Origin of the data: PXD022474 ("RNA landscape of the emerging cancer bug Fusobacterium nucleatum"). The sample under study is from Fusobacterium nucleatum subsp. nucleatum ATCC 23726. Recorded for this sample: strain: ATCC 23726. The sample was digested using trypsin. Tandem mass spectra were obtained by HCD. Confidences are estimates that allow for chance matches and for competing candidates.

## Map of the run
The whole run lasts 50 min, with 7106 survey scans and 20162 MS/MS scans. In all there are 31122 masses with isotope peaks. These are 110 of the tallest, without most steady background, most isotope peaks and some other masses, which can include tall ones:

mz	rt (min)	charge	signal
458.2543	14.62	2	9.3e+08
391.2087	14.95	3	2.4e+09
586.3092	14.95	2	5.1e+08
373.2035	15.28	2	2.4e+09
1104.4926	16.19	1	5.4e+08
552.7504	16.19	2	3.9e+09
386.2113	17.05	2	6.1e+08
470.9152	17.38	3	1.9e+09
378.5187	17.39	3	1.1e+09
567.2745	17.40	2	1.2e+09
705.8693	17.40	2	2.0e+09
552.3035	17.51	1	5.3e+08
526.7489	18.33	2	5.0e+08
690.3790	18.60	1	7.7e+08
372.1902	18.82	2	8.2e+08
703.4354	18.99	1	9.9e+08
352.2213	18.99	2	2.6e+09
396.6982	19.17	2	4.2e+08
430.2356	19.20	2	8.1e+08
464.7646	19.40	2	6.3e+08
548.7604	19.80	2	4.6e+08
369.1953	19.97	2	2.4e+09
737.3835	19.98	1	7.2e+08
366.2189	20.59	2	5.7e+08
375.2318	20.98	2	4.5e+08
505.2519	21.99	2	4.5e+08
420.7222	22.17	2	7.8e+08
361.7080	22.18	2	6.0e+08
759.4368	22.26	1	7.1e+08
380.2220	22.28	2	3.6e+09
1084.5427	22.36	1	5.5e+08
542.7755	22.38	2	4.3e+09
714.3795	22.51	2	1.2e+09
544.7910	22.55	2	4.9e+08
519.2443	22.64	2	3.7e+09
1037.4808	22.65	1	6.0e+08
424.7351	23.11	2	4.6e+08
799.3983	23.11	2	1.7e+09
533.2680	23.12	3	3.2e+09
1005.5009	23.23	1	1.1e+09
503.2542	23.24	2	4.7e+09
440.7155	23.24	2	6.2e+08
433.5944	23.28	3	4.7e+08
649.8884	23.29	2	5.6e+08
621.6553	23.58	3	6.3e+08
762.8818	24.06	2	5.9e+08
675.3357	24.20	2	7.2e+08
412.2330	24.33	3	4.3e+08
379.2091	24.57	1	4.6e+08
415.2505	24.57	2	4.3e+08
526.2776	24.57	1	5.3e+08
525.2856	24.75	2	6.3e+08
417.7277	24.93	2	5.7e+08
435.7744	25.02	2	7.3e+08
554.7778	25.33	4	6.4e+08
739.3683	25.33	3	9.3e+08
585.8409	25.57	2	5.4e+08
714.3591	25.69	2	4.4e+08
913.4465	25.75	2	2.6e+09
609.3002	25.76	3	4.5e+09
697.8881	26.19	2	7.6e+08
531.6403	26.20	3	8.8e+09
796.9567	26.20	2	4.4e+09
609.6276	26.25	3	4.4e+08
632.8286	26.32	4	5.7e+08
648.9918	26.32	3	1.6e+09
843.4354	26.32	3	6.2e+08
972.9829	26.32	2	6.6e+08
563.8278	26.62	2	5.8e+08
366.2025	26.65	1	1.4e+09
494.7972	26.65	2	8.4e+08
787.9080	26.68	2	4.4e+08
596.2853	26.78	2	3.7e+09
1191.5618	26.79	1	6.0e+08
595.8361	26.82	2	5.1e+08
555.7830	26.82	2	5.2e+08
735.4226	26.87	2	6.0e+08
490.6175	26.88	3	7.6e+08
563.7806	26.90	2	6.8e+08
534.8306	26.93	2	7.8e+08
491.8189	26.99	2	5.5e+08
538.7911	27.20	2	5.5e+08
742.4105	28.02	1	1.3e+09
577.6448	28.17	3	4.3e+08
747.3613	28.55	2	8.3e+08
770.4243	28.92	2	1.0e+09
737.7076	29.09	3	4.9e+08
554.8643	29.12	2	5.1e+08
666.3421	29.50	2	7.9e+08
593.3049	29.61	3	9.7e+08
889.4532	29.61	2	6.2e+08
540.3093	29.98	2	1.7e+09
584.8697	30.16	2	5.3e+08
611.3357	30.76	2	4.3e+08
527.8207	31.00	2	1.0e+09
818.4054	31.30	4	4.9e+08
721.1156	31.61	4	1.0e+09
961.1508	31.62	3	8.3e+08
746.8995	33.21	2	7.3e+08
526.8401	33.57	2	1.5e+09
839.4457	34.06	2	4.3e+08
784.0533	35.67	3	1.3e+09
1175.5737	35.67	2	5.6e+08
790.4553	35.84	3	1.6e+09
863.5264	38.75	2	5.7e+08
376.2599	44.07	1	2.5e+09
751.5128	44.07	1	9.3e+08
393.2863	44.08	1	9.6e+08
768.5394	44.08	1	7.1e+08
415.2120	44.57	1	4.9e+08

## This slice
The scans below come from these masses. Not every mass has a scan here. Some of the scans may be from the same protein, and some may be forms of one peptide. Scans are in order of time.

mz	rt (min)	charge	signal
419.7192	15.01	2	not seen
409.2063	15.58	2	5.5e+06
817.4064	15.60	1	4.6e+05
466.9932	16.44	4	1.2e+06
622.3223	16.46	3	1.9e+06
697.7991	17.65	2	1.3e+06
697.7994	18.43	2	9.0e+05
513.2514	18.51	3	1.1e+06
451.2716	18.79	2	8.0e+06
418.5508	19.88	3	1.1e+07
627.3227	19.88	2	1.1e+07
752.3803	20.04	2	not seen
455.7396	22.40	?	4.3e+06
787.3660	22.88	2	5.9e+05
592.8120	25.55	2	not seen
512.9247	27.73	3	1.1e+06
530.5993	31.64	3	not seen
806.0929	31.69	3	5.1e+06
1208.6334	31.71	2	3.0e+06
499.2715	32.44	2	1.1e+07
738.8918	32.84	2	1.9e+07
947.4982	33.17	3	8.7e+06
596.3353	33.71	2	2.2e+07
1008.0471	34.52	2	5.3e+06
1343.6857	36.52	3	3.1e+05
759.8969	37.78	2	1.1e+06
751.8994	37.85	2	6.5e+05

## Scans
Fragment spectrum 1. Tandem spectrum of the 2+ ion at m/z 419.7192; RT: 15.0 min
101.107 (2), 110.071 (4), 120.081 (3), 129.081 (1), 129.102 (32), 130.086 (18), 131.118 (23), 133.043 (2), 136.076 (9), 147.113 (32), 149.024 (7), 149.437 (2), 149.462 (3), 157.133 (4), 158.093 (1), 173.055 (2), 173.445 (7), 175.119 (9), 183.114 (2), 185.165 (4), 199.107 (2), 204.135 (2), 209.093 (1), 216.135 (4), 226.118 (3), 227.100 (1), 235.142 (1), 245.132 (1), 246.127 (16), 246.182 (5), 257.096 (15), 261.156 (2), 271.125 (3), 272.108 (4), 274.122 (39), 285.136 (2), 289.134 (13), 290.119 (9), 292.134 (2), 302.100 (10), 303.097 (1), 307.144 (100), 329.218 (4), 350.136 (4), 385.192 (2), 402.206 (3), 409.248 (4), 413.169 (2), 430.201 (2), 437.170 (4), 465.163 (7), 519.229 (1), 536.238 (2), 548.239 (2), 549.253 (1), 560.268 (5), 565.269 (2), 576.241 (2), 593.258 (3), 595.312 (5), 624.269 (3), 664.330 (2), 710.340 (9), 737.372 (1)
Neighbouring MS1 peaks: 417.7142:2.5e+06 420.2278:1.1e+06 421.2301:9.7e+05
Interpreted peaks:
y(1) +K	147.113
y(2) +V	246.182
y(3) +Y	409.248
y(5) +GE	595.312
y(6) +N[Deamidated]	710.340
b(4)	430.201
b(5) +Y	593.258
y(1)-18	129.102
y(1)-17	130.086
b(2)-18	226.118
b(2)-17	227.100
b(4)-17	413.169
b(5)-17	576.241
a(1)	101.107
a(2)	216.135
a(5)	565.269
int(N[Deamidated]GE)	302.100
int(GEY)	350.136
int(N[Deamidated]GEY)	465.163
imm. Y	136.076
Candidate peptides:
- KN[Deamidated]GEYVK (prob. 99%)

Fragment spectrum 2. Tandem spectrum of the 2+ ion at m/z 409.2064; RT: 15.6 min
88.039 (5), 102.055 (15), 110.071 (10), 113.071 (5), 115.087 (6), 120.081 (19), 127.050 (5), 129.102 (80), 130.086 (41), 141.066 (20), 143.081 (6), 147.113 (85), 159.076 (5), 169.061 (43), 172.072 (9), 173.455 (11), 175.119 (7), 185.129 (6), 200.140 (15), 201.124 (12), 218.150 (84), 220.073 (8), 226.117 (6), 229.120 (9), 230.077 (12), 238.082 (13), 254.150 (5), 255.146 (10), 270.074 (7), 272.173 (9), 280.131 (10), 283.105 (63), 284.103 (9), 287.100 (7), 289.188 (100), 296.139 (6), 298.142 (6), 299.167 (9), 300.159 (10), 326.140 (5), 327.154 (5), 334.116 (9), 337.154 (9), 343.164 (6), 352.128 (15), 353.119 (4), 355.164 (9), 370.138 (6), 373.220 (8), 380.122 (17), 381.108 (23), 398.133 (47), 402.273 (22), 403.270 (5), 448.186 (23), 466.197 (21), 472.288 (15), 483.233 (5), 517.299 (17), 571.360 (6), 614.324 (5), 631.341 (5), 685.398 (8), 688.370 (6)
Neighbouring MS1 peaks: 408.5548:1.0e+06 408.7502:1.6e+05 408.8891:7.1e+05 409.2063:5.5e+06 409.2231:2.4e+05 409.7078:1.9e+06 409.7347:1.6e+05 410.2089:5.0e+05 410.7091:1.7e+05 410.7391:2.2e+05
Interpreted peaks:
y(1) +K	147.113
y(2) +A	218.150
y(3) +A	289.188
y(4) +I	402.273
y(5) +D	517.299
y(6) +N	631.341
y(7) +G	688.370
y(1)-18	129.102
y(1)-17	130.086
y(2)-18	200.140
y(2)-17	201.124
y(6)-17	614.324
b(2)-18	169.061
b(3)-18	283.105
b(4)-18	398.133
a(1)	102.055
a(2)	159.076
int(AA-28)	115.087
int(AA)	143.081
int(GN)	172.072
int(IA)	185.129
int(DI)	229.120
int(ND)	230.077
int(GND)	287.100
int(DIA)	300.159
int(NDI)	343.164
imm. D	88.039
Candidate peptides:
- EGNDIAAK (prob. 99%)

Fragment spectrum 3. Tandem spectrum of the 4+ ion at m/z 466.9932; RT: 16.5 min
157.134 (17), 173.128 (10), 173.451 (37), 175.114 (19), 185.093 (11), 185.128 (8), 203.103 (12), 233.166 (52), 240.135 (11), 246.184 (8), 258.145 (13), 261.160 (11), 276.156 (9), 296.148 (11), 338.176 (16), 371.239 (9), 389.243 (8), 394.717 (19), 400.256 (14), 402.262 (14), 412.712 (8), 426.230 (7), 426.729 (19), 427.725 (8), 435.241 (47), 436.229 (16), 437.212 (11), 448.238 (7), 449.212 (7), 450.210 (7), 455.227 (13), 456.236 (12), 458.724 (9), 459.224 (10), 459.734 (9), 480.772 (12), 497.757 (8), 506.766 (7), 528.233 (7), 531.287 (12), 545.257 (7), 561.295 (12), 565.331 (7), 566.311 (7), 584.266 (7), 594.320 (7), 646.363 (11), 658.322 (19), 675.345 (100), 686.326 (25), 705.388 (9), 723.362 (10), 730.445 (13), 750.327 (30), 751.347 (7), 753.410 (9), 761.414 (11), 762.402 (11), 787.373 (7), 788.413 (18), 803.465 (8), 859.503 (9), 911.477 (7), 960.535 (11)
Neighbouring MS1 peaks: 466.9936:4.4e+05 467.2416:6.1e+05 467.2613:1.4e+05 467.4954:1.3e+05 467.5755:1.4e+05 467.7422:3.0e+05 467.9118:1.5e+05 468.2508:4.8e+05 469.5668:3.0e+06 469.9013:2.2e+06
Interpreted peaks:
y(2) +VK	246.184
y(3)^2+ +V	173.128
y(6) +EQK	730.445
y(8) +TE	960.535
y(8)^2+	480.772
b(4)-18	455.227
b(5)-18	584.266
Candidate peptides:
- ESKQETTTTEEQKVVK (prob. 90%)

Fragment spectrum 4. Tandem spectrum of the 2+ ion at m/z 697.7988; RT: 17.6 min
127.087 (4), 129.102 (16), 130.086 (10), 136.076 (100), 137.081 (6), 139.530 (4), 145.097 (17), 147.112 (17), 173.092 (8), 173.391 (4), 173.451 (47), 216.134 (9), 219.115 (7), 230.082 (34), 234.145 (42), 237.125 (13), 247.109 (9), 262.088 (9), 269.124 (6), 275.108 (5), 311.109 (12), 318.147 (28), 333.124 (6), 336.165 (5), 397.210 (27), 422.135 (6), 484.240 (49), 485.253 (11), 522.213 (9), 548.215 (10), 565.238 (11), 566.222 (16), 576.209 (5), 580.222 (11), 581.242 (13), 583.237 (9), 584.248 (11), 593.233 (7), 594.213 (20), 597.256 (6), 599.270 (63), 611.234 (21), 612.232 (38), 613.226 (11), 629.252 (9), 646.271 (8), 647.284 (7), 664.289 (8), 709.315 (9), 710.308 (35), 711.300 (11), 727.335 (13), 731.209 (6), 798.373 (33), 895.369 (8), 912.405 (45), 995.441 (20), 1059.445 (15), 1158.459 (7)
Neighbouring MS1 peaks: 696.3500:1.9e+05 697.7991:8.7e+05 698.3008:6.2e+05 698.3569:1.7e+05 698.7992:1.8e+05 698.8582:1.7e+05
Interpreted peaks:
y(1) +K	147.112
y(2) +S	234.145
y(3) +Y	397.210
y(4) +S	484.240
y(5) +N[Deamidated]	599.270
y(6) +Q	727.335
y(7) +A	798.373
y(8) +N	912.405
y(9) +M[Oxidation]	1059.445
b(2) +AT	173.092
y(1)-18	129.102
y(1)-17	130.086
y(2)-18	216.134
y(6)-18	709.315
y(6)-17	710.308
y(8)-17	895.369
y(9)-64	995.441
b(3)-18	318.147
a(2)	145.097
int(M[Oxidation]N)	262.088
int(YM[Oxidation])	311.109
int(M[Oxidation]NA)	333.124
imm. Y	136.076
imm. Y isotope	137.081
Candidate peptides:
- ATYM[Oxidation]NAQN[Deamidated]SYSK (prob. 99%)

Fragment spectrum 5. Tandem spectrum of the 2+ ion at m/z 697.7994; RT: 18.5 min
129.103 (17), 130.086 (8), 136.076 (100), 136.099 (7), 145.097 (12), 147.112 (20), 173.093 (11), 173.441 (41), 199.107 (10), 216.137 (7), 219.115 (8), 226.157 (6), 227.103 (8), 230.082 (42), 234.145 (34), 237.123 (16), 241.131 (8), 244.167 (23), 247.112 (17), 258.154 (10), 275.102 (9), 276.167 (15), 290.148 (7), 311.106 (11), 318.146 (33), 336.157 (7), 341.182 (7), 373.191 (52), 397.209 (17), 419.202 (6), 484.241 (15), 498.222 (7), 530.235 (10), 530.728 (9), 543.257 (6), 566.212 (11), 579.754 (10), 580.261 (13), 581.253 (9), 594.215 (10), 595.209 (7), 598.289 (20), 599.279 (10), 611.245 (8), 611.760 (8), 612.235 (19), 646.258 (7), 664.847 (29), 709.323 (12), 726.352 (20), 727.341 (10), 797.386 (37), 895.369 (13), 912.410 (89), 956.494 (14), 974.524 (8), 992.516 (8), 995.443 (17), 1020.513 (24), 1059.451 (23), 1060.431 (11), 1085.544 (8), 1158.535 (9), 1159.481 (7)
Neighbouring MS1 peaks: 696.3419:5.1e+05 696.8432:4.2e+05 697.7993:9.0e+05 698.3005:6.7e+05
The same precursor as scan 4. A modification may sit on another residue here, which would move the fragments between the two sites. Shared peaks include that scan's b(2), y(1), y(2), y(3), y(4), y(8) and y(9).
Interpreted peaks:
y(1) +K	147.112
y(2) +S	234.145
y(3) +Y	397.209
y(4) +S	484.241
y(5) +N	598.289
y(6) +Q	726.352
y(7) +A	797.386
y(8) +N[Deamidated]	912.410
y(9) +M[Oxidation]	1059.451
y(9)^2+	530.235
y(10)^2+ +Y	611.760
b(2) +AT	173.093
b(3) +Y	336.157
y(1)-18	129.103
y(1)-17	130.086
y(2)-18	216.137
y(5)-17	581.253
y(6)-17	709.323
y(8)-17	895.369
y(9)-64	995.443
b(3)-18	318.146
a(2)	145.097
int(YM[Oxidation])	311.106
imm. Y	136.076
Candidate peptides:
- ATYM[Oxidation]N[Deamidated]AQNSYSK (prob. 99%)

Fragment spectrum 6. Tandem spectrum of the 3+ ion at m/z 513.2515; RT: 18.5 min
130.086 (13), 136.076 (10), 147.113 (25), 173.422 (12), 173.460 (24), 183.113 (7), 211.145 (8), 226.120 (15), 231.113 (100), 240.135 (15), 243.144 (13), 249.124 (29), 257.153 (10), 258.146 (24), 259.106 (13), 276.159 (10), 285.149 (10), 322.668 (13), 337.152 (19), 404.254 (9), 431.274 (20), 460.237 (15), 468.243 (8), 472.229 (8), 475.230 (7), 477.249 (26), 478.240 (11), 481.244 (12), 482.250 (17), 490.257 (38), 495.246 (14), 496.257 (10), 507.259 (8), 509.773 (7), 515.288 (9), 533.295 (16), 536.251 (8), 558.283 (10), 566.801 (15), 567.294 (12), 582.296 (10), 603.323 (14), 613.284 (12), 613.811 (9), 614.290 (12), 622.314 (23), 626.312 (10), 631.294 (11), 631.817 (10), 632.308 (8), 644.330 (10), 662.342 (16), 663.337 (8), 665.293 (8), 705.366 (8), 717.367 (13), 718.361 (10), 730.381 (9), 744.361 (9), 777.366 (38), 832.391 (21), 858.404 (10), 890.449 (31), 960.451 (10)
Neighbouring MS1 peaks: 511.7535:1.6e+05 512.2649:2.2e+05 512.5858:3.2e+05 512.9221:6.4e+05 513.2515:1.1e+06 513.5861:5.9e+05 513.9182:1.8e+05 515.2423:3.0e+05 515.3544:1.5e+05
Interpreted peaks:
y(1) +K	147.113
y(2) +E	276.159
y(3) +K	404.254
y(4) +E	533.295
y(5) +E	662.342
y(6) +D	777.366
y(7) +L	890.449
y(8)^2+ +K	509.773
y(9)^2+ +N	566.801
y(1)-17	130.086
y(2)-18	258.146
y(4)-18	515.288
y(5)-18	644.330
y(5)-18^2+	322.668
y(9)-17^2+	558.283
y(10)-18^2+	622.314
b(2)-18	259.106
b(6)-17	744.361
b(7)-18	858.404
a(2)	249.124
precursor-18^3+	507.259
Candidate peptides:
- EFENKLDEEKEK (prob. 99%)

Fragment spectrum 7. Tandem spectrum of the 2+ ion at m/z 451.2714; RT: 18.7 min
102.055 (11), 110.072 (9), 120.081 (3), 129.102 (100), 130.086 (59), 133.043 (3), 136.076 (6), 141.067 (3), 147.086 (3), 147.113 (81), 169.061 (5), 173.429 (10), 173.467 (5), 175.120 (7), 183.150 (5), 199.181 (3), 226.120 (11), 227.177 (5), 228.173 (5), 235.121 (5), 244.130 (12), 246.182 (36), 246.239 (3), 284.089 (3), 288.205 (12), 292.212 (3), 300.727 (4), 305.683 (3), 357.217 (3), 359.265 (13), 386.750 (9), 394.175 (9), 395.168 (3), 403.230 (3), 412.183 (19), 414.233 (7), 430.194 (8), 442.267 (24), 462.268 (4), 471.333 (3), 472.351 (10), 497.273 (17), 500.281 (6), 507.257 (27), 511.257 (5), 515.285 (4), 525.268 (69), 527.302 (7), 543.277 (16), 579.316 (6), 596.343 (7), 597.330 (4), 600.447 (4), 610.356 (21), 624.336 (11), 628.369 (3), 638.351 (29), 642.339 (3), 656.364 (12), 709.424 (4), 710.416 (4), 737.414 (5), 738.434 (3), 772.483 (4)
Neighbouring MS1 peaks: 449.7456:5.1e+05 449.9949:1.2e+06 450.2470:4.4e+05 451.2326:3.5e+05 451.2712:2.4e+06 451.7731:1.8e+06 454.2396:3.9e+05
Interpreted peaks:
y(1) +K	147.113
y(2) +V	246.182
y(3) +I	359.265
y(4) +I	472.351
y(5) +K	600.447
y(5)^2+	300.727
y(7)^2+ +GD	386.750
b(4)	430.194
b(5) +I	543.277
b(6) +I	656.364
y(1)-18	129.102
y(1)-17	130.086
y(2)-18	228.173
y(5)-17^2+	292.212
b(2)-18	169.061
b(3)-18	284.089
b(4)-18	412.183
b(5)-18	525.268
b(6)-18	638.351
b(7)-18	737.414
a(1)	102.055
a(5)	515.285
a(6)	628.369
precursor-18^2+	442.267
int(II-28)	199.181
int(II)	227.177
int(DK)	244.130
int(DKI)	357.217
int(GDKI)	414.233
Candidate peptides:
- EGDKIIVK (prob. 99%)

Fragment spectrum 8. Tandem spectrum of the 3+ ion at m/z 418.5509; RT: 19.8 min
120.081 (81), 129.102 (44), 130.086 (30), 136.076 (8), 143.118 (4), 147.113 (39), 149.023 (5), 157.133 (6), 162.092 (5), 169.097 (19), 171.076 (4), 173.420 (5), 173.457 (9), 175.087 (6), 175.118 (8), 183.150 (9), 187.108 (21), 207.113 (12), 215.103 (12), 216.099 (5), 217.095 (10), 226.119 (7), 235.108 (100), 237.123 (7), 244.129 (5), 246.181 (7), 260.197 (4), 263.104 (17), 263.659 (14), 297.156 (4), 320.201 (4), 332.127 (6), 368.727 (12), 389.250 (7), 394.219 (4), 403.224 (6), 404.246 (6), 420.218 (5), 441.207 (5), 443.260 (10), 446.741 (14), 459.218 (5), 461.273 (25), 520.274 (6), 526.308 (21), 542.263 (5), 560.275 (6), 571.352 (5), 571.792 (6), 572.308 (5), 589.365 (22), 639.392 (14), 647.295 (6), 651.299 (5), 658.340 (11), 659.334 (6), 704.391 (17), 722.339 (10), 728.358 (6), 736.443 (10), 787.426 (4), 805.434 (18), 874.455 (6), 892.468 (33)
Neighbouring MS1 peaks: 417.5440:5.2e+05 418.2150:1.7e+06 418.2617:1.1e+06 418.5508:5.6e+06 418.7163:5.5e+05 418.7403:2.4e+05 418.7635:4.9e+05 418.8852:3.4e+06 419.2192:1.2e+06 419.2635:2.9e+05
Interpreted peaks:
y(1) +K	147.113
y(2) +V	246.181
y(4) +GT	404.246
y(5) +G	461.273
y(6) +K	589.365
y(7) +D	704.391
y(8) +T	805.434
y(8)^2+	403.224
y(9) +S	892.468
y(9)^2+	446.741
y(10)^2+ +F	520.274
b(2) +VD	215.103
y(1)-18	129.102
y(1)-17	130.086
y(5)-18	443.260
y(6)-18	571.352
y(8)-18	787.426
y(8)-18^2+	394.219
y(9)-18	874.455
a(2)	187.108
int(FS-28)	207.113
int(GGT)	216.099
int(FS-18)	217.095
int(FS)	235.108
int(DK)	244.129
int(DF)	263.104
imm. F	120.081
Candidate peptides:
- VDFSTDKGGTVK (prob. 99%)

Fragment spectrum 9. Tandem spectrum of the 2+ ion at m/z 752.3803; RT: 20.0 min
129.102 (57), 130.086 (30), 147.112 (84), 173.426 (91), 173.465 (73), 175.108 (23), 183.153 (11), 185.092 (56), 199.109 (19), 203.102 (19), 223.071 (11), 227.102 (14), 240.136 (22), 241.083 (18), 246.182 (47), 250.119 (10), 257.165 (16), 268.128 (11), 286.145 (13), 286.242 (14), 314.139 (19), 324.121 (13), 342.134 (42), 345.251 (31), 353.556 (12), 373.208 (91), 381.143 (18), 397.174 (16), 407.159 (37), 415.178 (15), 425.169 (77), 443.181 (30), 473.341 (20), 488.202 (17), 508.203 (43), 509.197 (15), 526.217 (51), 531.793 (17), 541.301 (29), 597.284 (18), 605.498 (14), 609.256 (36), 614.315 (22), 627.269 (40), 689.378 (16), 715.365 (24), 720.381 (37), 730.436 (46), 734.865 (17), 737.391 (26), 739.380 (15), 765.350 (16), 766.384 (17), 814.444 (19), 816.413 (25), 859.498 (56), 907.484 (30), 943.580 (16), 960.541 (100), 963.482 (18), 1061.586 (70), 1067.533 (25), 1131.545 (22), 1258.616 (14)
Compared with scan 3, the neutral mass is about 361.20 Da lighter. The peaks in common include that scan's y(2), y(6) and y(8).
Interpreted peaks:
y(1) +K	147.112
y(2) +V	246.182
y(3) +V	345.251
y(4) +K	473.341
y(6) +EQ	730.436
y(7) +E	859.498
y(8) +T	960.541
y(9) +T	1061.586
b(2) +[Gln->pyro-Glu]-QE	241.083
b(3) +T	342.134
b(4) +T	443.181
y(1)-18	129.102
y(1)-17	130.086
b(2)-18	223.071
b(3)-18	324.121
b(4)-18	425.169
b(5)-18	526.217
b(6)-18	627.269
a(3)	314.139
int(TEEQ)	488.202
Candidate peptides:
- [Gln->pyro-Glu]-QETTTTEEQKVVK (prob. 99%)

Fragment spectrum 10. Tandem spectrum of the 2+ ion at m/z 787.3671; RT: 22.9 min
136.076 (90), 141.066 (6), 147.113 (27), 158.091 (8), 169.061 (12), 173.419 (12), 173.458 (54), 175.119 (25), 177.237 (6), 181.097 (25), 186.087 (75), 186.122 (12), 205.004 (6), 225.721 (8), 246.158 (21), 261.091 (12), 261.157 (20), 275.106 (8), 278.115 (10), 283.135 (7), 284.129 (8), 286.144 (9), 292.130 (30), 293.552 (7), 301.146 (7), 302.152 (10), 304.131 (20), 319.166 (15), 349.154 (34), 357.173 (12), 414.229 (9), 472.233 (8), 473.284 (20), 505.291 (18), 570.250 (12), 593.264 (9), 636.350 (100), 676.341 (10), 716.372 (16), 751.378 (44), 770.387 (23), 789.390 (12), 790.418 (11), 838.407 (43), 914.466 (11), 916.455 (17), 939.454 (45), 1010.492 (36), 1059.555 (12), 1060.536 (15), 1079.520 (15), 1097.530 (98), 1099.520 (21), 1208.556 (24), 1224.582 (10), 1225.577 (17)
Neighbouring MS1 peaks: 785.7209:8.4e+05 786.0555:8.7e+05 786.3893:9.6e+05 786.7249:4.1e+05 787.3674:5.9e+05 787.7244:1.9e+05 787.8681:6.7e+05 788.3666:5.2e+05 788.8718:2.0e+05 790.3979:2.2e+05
Interpreted peaks:
y(1) +R	175.119
y(2) +A	246.158
y(4) +NI	473.284
y(5) +Y	636.350
y(6) +N[Deamidated]	751.378
y(7) +S	838.407
y(8) +T	939.454
y(9) +A	1010.492
y(10) +S	1097.530
y(11) +Q	1225.577
b(2) +AN	186.087
b(3) +Y	349.154
y(10)-18	1079.520
y(11)-17	1208.556
b(2)-17	169.061
a(2)	158.091
int(NY)	278.115
int(YQ)	292.130
imm. Y	136.076
Candidate peptides:
- ANYQSATSN[Deamidated]YNIAR (prob. 99%)

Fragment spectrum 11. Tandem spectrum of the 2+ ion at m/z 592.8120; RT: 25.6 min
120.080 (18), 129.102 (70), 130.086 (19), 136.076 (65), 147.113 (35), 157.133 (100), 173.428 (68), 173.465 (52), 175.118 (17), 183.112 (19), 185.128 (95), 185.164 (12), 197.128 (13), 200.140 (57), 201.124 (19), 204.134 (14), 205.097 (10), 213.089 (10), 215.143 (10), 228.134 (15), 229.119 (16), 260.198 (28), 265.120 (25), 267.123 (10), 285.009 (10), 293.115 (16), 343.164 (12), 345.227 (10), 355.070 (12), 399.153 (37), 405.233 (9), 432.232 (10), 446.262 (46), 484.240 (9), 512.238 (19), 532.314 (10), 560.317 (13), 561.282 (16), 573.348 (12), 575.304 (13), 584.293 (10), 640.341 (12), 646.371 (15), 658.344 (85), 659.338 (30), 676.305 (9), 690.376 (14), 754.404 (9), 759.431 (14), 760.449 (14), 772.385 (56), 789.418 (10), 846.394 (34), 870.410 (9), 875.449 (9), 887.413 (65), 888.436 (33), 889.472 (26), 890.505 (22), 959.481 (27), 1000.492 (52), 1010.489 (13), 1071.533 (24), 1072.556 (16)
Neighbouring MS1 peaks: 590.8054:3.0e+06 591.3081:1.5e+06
Interpreted peaks:
y(1) +K	147.113
y(2) +I	260.198
y(4) +GE	446.262
y(5) +D	561.282
y(6) +P	658.344
y(7) +N	772.385
y(8) +D	887.413
y(9) +L	1000.492
y(10) +A	1071.533
b(2) +LA	185.128
y(1)-18	129.102
y(1)-17	130.086
y(6)-18	640.341
a(2)	157.133
precursor-17^2+	584.293
int(LDN)	343.164
int(PDGE)	399.153
int(PDGEI)	512.238
Candidate peptides:
- LALDNPDGEIK (prob. 99%)

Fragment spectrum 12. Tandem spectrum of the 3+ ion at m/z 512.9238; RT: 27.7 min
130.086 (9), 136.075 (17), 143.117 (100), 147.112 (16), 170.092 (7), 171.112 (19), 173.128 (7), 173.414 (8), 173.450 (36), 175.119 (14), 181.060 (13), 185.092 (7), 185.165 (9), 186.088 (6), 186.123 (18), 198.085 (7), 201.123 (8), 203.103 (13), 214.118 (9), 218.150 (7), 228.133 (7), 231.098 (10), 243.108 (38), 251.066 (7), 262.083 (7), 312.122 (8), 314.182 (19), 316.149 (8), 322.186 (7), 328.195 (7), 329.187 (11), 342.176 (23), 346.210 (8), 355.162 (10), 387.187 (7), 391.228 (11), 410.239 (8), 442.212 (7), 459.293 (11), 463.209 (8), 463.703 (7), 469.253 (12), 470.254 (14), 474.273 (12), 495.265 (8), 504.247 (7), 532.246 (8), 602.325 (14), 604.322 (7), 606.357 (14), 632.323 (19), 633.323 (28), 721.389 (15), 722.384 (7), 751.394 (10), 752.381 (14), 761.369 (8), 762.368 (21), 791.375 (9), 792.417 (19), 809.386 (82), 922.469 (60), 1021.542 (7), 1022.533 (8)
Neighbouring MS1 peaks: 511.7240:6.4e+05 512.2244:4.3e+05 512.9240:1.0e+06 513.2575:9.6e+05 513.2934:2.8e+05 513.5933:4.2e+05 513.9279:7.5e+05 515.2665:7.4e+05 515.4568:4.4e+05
Interpreted peaks:
y(1) +K	147.112
y(2) +A	218.150
y(3) +Q	346.210
y(4) +L	459.293
y(5) +F	606.357
y(6) +D	721.389
y(7) +A	792.417
y(9) +TE	1022.533
b(2) +LS	201.123
b(3) +D	316.149
b(4) +A	387.187
y(1)-17	130.086
y(3)-18	328.195
y(3)-17	329.187
a(2)	173.128
Candidate peptides:
- LSDAQTEADFLQAK (prob. 99%)

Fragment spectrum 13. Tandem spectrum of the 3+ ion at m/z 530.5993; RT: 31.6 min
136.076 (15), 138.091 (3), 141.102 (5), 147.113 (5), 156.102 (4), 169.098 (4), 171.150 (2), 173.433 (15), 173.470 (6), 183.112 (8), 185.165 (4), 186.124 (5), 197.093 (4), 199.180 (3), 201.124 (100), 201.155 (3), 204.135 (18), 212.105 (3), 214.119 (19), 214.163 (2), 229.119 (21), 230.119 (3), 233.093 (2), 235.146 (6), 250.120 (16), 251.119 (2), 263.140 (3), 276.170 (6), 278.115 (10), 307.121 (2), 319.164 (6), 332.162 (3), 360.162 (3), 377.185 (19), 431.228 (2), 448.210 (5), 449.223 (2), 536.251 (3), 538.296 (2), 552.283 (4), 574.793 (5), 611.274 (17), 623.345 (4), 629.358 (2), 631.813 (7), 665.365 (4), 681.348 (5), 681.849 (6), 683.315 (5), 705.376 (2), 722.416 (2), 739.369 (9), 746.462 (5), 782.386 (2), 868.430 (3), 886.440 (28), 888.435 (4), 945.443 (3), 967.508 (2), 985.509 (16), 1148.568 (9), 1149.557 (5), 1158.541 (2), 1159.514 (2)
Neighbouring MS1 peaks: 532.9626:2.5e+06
Interpreted peaks:
y(1) +K	147.113
y(2) +G	204.135
y(3) +D	319.164
y(4) +E	448.210
y(5) +Y	611.274
y(6) +K	739.369
y(7) +F	886.440
y(8) +V	985.509
y(9) +Y	1148.568
y(9)^2+	574.793
y(10)^2+ +N	631.813
y(11)^2+ +V	681.348
b(2) +DL	229.119
y(2)-18	186.124
y(7)-18	868.430
y(8)-18	967.508
a(2)	201.124
int(VN)	214.119
int(YV-28)	235.146
int(NY-28)	250.120
int(YV)	263.140
int(NY)	278.115
int(VNY)	377.185
imm. Y	136.076
b(2) isotope	230.119
y(11)^2+ isotope	681.849
Candidate peptides:
- DLVNYVFKYEDGK (prob. 99%)

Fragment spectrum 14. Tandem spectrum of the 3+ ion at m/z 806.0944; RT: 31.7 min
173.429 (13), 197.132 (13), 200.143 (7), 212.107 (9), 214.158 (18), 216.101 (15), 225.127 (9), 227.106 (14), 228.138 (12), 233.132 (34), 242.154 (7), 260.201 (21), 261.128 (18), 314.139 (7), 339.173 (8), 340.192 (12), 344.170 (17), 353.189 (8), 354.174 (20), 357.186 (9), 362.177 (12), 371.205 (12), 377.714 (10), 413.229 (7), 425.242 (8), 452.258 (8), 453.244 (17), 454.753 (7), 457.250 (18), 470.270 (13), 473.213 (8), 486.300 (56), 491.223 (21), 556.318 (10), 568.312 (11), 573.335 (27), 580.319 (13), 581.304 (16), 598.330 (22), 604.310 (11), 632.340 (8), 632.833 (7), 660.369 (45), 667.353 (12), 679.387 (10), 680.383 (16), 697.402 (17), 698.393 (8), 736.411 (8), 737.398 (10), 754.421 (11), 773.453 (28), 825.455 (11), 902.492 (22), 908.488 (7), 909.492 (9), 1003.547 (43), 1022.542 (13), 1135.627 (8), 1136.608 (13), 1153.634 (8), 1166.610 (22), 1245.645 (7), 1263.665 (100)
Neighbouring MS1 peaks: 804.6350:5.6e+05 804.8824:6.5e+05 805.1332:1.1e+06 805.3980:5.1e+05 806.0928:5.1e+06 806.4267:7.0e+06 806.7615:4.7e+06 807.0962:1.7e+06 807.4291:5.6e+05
Interpreted peaks:
y(2) +IK	260.201
y(4) +PE	486.300
y(5) +S	573.335
y(6) +S	660.369
y(7) +I	773.453
y(8) +E	902.492
y(9) +T	1003.547
y(10) +Y	1166.610
y(11) +P	1263.665
y(11)^2+	632.340
b(2) +QI	242.154
b(4) +EV	470.270
b(5) +Q	598.330
b(6) +V	697.402
b(7) +G	754.421
b(8) +A	825.455
b(11) +TNL	1153.634
y(11)-18	1245.645
b(2)-17	225.127
b(3)-18	353.189
b(3)-17	354.174
b(4)-18	452.258
b(4)-17	453.244
b(5)-18	580.319
b(5)-17	581.304
b(6)-18	679.387
b(7)-18	736.411
b(7)-17	737.398
b(9)-18	908.488
b(9)-17	909.492
b(10)-18	1022.542
b(11)-18	1135.627
b(11)-17	1136.608
a(2)	214.158
int(VQ-28)	200.143
int(TN)	216.101
int(PE)	227.106
int(VQ)	228.138
int(PY-28)	233.132
int(PY)	261.128
int(SPE)	314.139
int(EVQ-18)	339.173
int(PEI)	340.192
int(EVQ)	357.186
int(PYT)	362.177
int(PYTE)	491.223
int(PYTEI)	604.310
Candidate peptides:
- QIEVQVGATNLPYTEISSPEIK (prob. 99%)

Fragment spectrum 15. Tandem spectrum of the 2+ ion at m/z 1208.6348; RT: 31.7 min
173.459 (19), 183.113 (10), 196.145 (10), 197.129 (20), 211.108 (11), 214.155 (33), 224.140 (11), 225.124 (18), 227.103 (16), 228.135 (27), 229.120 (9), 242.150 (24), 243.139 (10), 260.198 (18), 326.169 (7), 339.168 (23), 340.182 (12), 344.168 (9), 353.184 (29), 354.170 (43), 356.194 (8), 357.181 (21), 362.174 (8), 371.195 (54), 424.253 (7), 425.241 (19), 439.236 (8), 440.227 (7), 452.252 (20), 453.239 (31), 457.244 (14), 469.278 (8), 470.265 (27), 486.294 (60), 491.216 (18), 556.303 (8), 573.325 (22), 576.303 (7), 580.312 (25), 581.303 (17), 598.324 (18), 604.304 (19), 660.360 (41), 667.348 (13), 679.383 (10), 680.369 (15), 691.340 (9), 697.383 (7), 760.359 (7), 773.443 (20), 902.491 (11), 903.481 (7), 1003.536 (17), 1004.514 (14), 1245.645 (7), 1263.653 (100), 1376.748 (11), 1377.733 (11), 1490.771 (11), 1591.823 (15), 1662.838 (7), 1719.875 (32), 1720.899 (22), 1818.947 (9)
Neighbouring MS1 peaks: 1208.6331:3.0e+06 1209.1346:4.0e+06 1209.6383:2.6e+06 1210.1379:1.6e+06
Same neutral mass as scan 14, at another charge and at about the same time. Shared peaks include scan 14's y(2), y(4), y(5), y(6), y(7), y(8), y(9) and y(11).
Interpreted peaks:
y(2) +IK	260.198
y(4) +PE	486.294
y(5) +S	573.325
y(6) +S	660.360
y(7) +I	773.443
y(8) +E	902.491
y(9) +T	1003.536
y(11) +PY	1263.653
y(12) +L	1376.748
y(13) +N	1490.771
y(14) +T	1591.823
y(15) +A	1662.838
y(16) +G	1719.875
y(17) +V	1818.947
b(2) +QI	242.150
b(3) +E	371.195
b(4) +V	470.265
b(5) +Q	598.324
b(6) +V	697.383
y(5)-17	556.303
y(11)-18	1245.645
b(2)-18	224.140
b(2)-17	225.124
b(3)-18	353.184
b(3)-17	354.170
b(4)-18	452.252
b(4)-17	453.239
b(5)-18	580.312
b(5)-17	581.303
b(6)-18	679.383
b(6)-17	680.369
a(2)	214.155
int(EV-18)	211.108
int(PE)	227.103
int(VQ)	228.135
int(EV)	229.120
int(QVGA)	356.194
int(PYT)	362.174
int(PYTE)	491.216
int(PYTEI)	604.304
Candidate peptides:
- QIEVQVGATNLPYTEISSPEIK (prob. 99%)

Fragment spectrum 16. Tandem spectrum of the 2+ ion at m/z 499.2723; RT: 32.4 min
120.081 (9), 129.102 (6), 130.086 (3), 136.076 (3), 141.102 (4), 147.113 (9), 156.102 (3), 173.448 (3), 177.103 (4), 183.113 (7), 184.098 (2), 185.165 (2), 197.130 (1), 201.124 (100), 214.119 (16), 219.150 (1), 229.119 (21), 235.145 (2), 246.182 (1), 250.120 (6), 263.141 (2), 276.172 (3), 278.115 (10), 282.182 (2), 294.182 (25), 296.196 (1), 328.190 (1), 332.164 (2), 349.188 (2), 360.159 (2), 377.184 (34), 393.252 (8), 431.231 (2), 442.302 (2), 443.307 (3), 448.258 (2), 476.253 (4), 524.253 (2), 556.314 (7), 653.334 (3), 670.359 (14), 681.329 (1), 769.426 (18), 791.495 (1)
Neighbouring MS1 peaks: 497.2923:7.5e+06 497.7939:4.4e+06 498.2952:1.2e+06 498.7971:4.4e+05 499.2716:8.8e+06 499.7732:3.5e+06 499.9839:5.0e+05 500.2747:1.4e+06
Against scan 13, this peptide measures about 592.25 Da lighter. The peaks in common include scan 13's b(2) and y(1). Shifted by that mass: that scan's y(9) to 556.314 (y(4) here).
Interpreted peaks:
y(1) +K	147.113
y(2) +F	294.182
y(3) +V	393.252
y(4) +Y	556.314
y(5) +N	670.359
y(6) +V	769.426
b(2) +DL	229.119
b(3) +V	328.190
y(1)-18	129.102
y(1)-17	130.086
y(2)-18	276.172
y(5)-17	653.334
a(2)	201.124
int(VN)	214.119
int(YV-28)	235.145
int(NY-28)	250.120
int(YV)	263.141
int(NY)	278.115
int(VNY)	377.184
int(VNYV)	476.253
int(NYVF)	524.253
imm. F	120.081
imm. Y	136.076
Candidate peptides:
- DLVNYVFK (prob. 99%)

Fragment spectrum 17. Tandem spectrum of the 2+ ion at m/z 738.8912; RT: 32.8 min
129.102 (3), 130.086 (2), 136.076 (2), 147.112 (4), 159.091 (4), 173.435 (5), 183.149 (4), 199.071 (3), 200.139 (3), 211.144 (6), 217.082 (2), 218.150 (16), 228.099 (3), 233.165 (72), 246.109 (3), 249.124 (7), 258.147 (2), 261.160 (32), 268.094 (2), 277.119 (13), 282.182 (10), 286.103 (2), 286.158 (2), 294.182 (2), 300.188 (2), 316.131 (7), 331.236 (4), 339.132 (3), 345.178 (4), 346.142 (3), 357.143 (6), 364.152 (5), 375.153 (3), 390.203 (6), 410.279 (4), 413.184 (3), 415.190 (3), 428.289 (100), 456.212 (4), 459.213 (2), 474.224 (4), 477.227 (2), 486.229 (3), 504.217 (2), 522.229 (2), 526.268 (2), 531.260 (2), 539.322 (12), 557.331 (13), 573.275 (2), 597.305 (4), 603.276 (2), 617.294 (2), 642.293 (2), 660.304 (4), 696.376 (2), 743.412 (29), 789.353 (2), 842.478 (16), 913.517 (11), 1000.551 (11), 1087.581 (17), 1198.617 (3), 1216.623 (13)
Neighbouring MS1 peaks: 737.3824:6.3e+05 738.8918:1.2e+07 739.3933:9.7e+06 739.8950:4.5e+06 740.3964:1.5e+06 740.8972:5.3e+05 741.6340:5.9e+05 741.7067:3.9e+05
Interpreted peaks:
y(1) +K	147.112
y(2) +A	218.150
y(3) +L	331.236
y(4) +P	428.289
y(5) +E	557.331
y(6) +W	743.412
y(7) +V	842.478
y(8) +A	913.517
y(9) +S	1000.551
y(10) +S	1087.581
y(11) +E	1216.623
b(2) +LF	261.160
b(3) +E	390.203
y(1)-18	129.102
y(1)-17	130.086
y(2)-18	200.139
y(4)-18	410.279
y(5)-18	539.322
y(11)-18	1198.617
b(6)-18	617.294
a(2)	233.165
int(PL-28)	183.149
int(ES-18)	199.071
int(PL)	211.144
int(ES)	217.082
int(SSA-18)	228.099
int(SSA)	246.109
int(FE-28)	249.124
int(SAV)	258.147
int(FE)	277.119
int(PLA)	282.182
int(VW)	286.158
int(WE)	316.131
int(SSAV)	345.178
int(FES-18)	346.142
int(FES)	364.152
int(ESSA)	375.153
int(WEP)	413.184
int(WEPL)	526.268
imm. W	159.091
Candidate peptides:
- LFESSAVWEPLAK (prob. 99%)

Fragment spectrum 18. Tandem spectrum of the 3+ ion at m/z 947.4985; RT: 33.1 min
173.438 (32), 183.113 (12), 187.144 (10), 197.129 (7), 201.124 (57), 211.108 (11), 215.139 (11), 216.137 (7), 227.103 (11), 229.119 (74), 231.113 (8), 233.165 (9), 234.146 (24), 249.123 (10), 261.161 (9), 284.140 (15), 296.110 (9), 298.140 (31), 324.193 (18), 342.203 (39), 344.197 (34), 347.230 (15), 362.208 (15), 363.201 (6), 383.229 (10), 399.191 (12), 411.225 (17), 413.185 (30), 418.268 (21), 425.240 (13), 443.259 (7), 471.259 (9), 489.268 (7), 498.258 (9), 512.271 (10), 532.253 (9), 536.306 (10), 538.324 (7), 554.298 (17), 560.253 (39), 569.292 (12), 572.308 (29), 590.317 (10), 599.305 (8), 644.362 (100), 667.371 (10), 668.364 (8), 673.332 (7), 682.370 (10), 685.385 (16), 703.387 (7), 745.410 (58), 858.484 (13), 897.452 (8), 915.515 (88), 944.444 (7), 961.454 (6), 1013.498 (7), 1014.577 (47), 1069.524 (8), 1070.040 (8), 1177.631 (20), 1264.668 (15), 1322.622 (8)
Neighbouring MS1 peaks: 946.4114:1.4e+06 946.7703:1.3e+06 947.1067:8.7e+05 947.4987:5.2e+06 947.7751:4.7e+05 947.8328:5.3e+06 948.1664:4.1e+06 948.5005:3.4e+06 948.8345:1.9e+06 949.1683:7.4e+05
Interpreted peaks:
y(2) +SK	234.146
y(3) +I	347.230
y(4) +A	418.268
y(6) +PE	644.362
y(7) +T	745.410
y(8) +I	858.484
y(9) +G	915.515
y(10) +V	1014.577
y(11) +Y	1177.631
y(12) +S	1264.668
y(19)^2+	1069.524
b(2) +EV	229.119
b(3) +L	342.203
b(4) +F	489.268
b(5) +T	590.317
y(2)-18	216.137
b(2)-18	211.108
b(3)-18	324.193
b(4)-18	471.259
b(5)-18	572.308
b(6)-18	685.385
a(2)	201.124
int(TI-28)	187.144
int(TI-18)	197.129
int(TI)	215.139
int(PE)	227.103
int(FT-18)	231.113
int(LF-28)	233.165
int(FT)	249.123
int(LF)	261.161
int(PEA)	298.140
int(LFT-18)	344.197
int(LFT)	362.208
int(PEAI)	411.225
int(PEAIS)	498.258
int(KQM[Oxidation]Q)	532.253
Candidate peptides:
- EVLFTILNDKQM[Oxidation]QSYVGITPEAISK (prob. 99%)

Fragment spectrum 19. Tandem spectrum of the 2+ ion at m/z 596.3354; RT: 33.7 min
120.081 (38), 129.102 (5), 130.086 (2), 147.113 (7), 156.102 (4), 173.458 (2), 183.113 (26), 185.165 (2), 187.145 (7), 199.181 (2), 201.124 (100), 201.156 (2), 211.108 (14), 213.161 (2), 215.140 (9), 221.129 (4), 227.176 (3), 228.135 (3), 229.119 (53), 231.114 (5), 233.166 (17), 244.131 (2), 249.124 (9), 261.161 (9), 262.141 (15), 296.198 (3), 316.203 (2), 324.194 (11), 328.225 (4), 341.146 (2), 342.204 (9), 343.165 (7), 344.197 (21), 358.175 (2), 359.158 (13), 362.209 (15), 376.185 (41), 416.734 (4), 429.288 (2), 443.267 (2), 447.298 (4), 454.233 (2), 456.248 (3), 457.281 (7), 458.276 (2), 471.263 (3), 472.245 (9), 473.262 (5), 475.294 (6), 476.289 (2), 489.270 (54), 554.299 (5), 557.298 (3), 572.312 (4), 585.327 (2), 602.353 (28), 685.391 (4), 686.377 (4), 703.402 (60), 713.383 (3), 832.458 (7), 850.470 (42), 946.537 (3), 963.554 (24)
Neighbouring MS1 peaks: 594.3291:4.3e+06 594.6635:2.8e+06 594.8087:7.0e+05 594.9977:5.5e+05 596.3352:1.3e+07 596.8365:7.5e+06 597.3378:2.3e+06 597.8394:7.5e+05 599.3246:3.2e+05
Relative to scan 18, the neutral mass is about 1648.82 Da lighter. Recurring here: that scan's b(2), b(3) and b(4).
Interpreted peaks:
y(1) +K	147.113
y(2) +D	262.141
y(3) +N	376.185
y(5) +IL	602.353
y(7) +FT	850.470
y(8) +L	963.554
b(2) +EV	229.119
b(3) +L	342.204
b(4) +F	489.270
b(6) +TI	703.402
y(1)-18	129.102
y(1)-17	130.086
y(2)-18	244.131
y(3)-18	358.175
y(3)-17	359.158
y(4)-17	472.245
y(5)-17	585.327
y(6)-17	686.377
y(7)-18	832.458
y(7)-18^2+	416.734
y(8)-17	946.537
b(2)-18	211.108
b(3)-18	324.194
b(4)-18	471.263
b(5)-18	572.312
b(6)-18	685.391
a(2)	201.124
int(VL-28)	185.165
int(TI-28)	187.145
int(IL-28)	199.181
int(VL)	213.161
int(TI)	215.140
int(FT-28)	221.129
int(IL)	227.176
int(LN)	228.135
int(FT-18)	231.114
int(LF-28)	233.166
int(FT)	249.124
int(LF)	261.161
int(TIL)	328.225
int(LND)	343.165
int(LFT-18)	344.197
int(LFT)	362.209
int(ILND)	456.248
int(LFTI)	475.294
imm. F	120.081
Candidate peptides:
- EVLFTILNDK (prob. 99%)

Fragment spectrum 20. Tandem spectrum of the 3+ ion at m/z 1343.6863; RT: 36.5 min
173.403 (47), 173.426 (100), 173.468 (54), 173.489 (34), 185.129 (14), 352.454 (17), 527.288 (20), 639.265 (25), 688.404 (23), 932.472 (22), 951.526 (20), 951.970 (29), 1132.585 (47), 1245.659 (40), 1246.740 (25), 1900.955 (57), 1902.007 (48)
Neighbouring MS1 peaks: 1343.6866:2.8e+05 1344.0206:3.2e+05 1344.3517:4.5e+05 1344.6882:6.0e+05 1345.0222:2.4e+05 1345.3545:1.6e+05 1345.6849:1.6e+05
Interpreted peaks:
y(6)	688.404
y(8) +ED	932.472
y(10) +SI	1132.585
y(11) +L	1245.659
y(18)	1900.955
b(2) +LA	185.129
b(5) +LDN	527.288
Candidate peptides:
- LALDNPDGEIKDGM[Oxidation]FGNVIIPVGESSVLSIEDEAIVTR (prob. 60%)

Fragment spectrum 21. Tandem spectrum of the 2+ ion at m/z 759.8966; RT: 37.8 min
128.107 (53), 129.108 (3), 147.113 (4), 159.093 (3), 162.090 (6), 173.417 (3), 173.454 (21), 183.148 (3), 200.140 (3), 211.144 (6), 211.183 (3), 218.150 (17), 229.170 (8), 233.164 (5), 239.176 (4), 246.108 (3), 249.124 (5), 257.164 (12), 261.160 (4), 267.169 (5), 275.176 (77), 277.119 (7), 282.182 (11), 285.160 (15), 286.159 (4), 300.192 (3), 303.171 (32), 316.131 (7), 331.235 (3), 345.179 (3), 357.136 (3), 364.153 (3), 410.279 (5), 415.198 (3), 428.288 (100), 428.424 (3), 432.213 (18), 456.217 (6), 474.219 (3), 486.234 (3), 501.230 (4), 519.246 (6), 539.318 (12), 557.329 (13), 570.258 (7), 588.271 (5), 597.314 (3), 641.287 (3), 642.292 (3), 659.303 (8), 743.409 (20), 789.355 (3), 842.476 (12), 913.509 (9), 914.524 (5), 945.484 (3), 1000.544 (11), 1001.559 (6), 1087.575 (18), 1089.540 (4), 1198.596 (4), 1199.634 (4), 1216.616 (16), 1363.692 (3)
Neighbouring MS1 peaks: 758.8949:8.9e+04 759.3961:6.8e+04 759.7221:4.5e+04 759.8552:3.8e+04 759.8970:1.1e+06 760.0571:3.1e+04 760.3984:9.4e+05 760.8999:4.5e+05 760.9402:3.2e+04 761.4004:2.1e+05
Against scan 17, this peptide measures about 42.01 Da heavier. Recurring here: that scan's y(4), y(5), y(6), y(7), y(8), y(9), y(10) and y(11). Shifted by that mass: scan 17's b(2) to 303.171, b(3) to 432.213.
Interpreted peaks:
y(1) +K	147.113
y(2) +A	218.150
y(3) +L	331.235
y(4) +P	428.288
y(5) +E	557.329
y(6) +W	743.409
y(7) +V	842.476
y(8) +A	913.509
y(9) +S	1000.544
y(10) +S	1087.575
y(11) +E	1216.616
y(12) +F	1363.692
b(2) +[Acetyl]-LF	303.171
b(3) +E	432.213
b(4) +S	519.246
y(2)-18	200.140
y(4)-18	410.279
y(5)-18	539.318
y(11)-18	1198.596
b(2)-18	285.160
b(4)-18	501.230
b(5)-18	588.271
b(6)-18	659.303
a(1)	128.107
a(2)	275.176
int(PL-28)	183.148
int(PL)	211.144
int(SSA)	246.108
int(FE-28)	249.124
int(FE)	277.119
int(PLA)	282.182
int(WE)	316.131
int(SSAV)	345.179
int(FES)	364.153
int(VWE)	415.198
int(AVWE)	486.234
imm. W	159.093
a(1) isotope	129.108
Candidate peptides:
- [Acetyl]-LFESSAVWEPLAK (prob. 90%)

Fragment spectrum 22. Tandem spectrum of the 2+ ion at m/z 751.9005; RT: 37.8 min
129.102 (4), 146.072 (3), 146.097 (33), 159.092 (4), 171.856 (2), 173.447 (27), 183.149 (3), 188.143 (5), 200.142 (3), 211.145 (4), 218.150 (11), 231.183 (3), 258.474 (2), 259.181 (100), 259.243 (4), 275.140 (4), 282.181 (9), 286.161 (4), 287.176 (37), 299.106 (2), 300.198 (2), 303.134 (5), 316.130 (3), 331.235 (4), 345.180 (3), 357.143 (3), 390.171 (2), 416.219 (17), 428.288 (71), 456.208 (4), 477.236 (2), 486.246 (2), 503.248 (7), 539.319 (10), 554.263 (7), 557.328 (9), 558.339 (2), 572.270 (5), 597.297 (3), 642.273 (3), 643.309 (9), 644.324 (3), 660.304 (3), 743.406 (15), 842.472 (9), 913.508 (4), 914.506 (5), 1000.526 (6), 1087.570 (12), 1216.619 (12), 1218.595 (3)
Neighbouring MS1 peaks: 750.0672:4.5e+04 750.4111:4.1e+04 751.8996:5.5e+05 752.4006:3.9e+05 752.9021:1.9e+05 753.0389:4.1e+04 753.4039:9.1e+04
Relative to scan 17, this peptide measures about 26.02 Da heavier. Recurring here: scan 17's y(3), y(4), y(5), y(6), y(7), y(8), y(10) and y(11). Moved by the same mass: scan 17's b(2) to 287.176, b(3) to 416.219.
Interpreted peaks:
y(2) +AK	218.150
y(3) +L	331.235
y(4) +P	428.288
y(5) +E	557.328
y(6) +W	743.406
y(7) +V	842.472
y(8) +A	913.508
y(9) +S	1000.526
y(10) +S	1087.570
y(11) +E	1216.619
b(2) +[Delta:H(2)C(2)]-LF	287.176
b(3) +E	416.219
b(4) +S	503.248
y(1)-18	129.102
y(5)-18	539.319
b(5)-18	572.270
b(6)-18	643.309
a(2)	259.181
int(PL-28)	183.149
int(PL)	211.145
int(PLA)	282.181
int(WE)	316.130
imm. W	159.092
Candidate peptides:
- [Delta:H(2)C(2)]-LFESSAVWEPLAK (prob. 90%)

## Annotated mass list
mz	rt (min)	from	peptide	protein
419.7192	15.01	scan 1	KN[Deamidated]GEYVK	Efflux transporter, RND family, MFP subunit (D5REV8)
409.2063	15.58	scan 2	EGNDIAAK	Efflux transporter, RND family, MFP subunit (D5REV8)
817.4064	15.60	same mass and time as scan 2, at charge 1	EGNDIAAK	Efflux transporter, RND family, MFP subunit (D5REV8)
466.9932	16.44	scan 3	ESKQETTTTEEQKVVK	Efflux transporter, RND family, MFP subunit (D5REV8)
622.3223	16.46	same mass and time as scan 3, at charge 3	ESKQETTTTEEQKVVK	Efflux transporter, RND family, MFP subunit (D5REV8)
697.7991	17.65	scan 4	ATYM[Oxidation]NAQN[Deamidated]SYSK	Efflux transporter, RND family, MFP subunit (D5REV8)
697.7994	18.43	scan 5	ATYM[Oxidation]N[Deamidated]AQNSYSK	Efflux transporter, RND family, MFP subunit (D5REV8)
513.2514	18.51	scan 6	EFENKLDEEKEK	rny
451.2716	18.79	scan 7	EGDKIIVK	Efflux transporter, RND family, MFP subunit (D5REV8)
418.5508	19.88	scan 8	VDFSTDKGGTVK	Efflux transporter, RND family, MFP subunit (D5REV8)
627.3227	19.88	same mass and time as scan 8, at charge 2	VDFSTDKGGTVK	Efflux transporter, RND family, MFP subunit (D5REV8)
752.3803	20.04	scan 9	[Gln->pyro-Glu]-QETTTTEEQKVVK	Efflux transporter, RND family, MFP subunit (D5REV8)
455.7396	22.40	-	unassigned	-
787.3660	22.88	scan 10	ANYQSATSN[Deamidated]YNIAR	Efflux transporter, RND family, MFP subunit (D5REV8)
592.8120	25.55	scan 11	LALDNPDGEIK	Efflux transporter, RND family, MFP subunit (D5REV8)
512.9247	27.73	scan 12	LSDAQTEADFLQAK	Efflux transporter, RND family, MFP subunit (D5REV8)
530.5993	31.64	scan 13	DLVNYVFKYEDGK	Efflux transporter, RND family, MFP subunit (D5REV8)
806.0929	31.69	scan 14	QIEVQVGATNLPYTEISSPEIK	Efflux transporter, RND family, MFP subunit (D5REV8)
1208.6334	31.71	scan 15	QIEVQVGATNLPYTEISSPEIK	Efflux transporter, RND family, MFP subunit (D5REV8)
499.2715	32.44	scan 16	DLVNYVFK	Efflux transporter, RND family, MFP subunit (D5REV8)
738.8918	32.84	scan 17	LFESSAVWEPLAK	Efflux transporter, RND family, MFP subunit (D5REV8)
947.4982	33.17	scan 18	EVLFTILNDKQM[Oxidation]QSYVGITPEAISK	Efflux transporter, RND family, MFP subunit (D5REV8)
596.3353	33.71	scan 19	EVLFTILNDK	Efflux transporter, RND family, MFP subunit (D5REV8)
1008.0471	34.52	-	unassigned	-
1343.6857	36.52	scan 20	LALDNPDGEIKDGM[Oxidation]FGNVIIPVGESSVLSIEDEAIVTR (uncertain)	Efflux transporter, RND family, MFP subunit (D5REV8), if the peptide is right
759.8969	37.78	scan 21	[Acetyl]-LFESSAVWEPLAK	Efflux transporter, RND family, MFP subunit (D5REV8)
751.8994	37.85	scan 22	[Delta:H(2)C(2)]-LFESSAVWEPLAK	Efflux transporter, RND family, MFP subunit (D5REV8)

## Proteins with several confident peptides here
- Scans 1, 2, 3, 4, 5, 7, 8, 9, 10, 11, 12, 13, 14, 15, 16, 17, 18, 19, 21 and 22: 16 peptides of Efflux transporter, RND family, MFP subunit (HMPREF0397_1743, D5REV8). These scans cover residues 29-44, 59-83, 88-94, 102-129, 168-179, 197-229, 269-279, 307-319 and 322-351 of its 370 residues. Scan 20 may belong here too.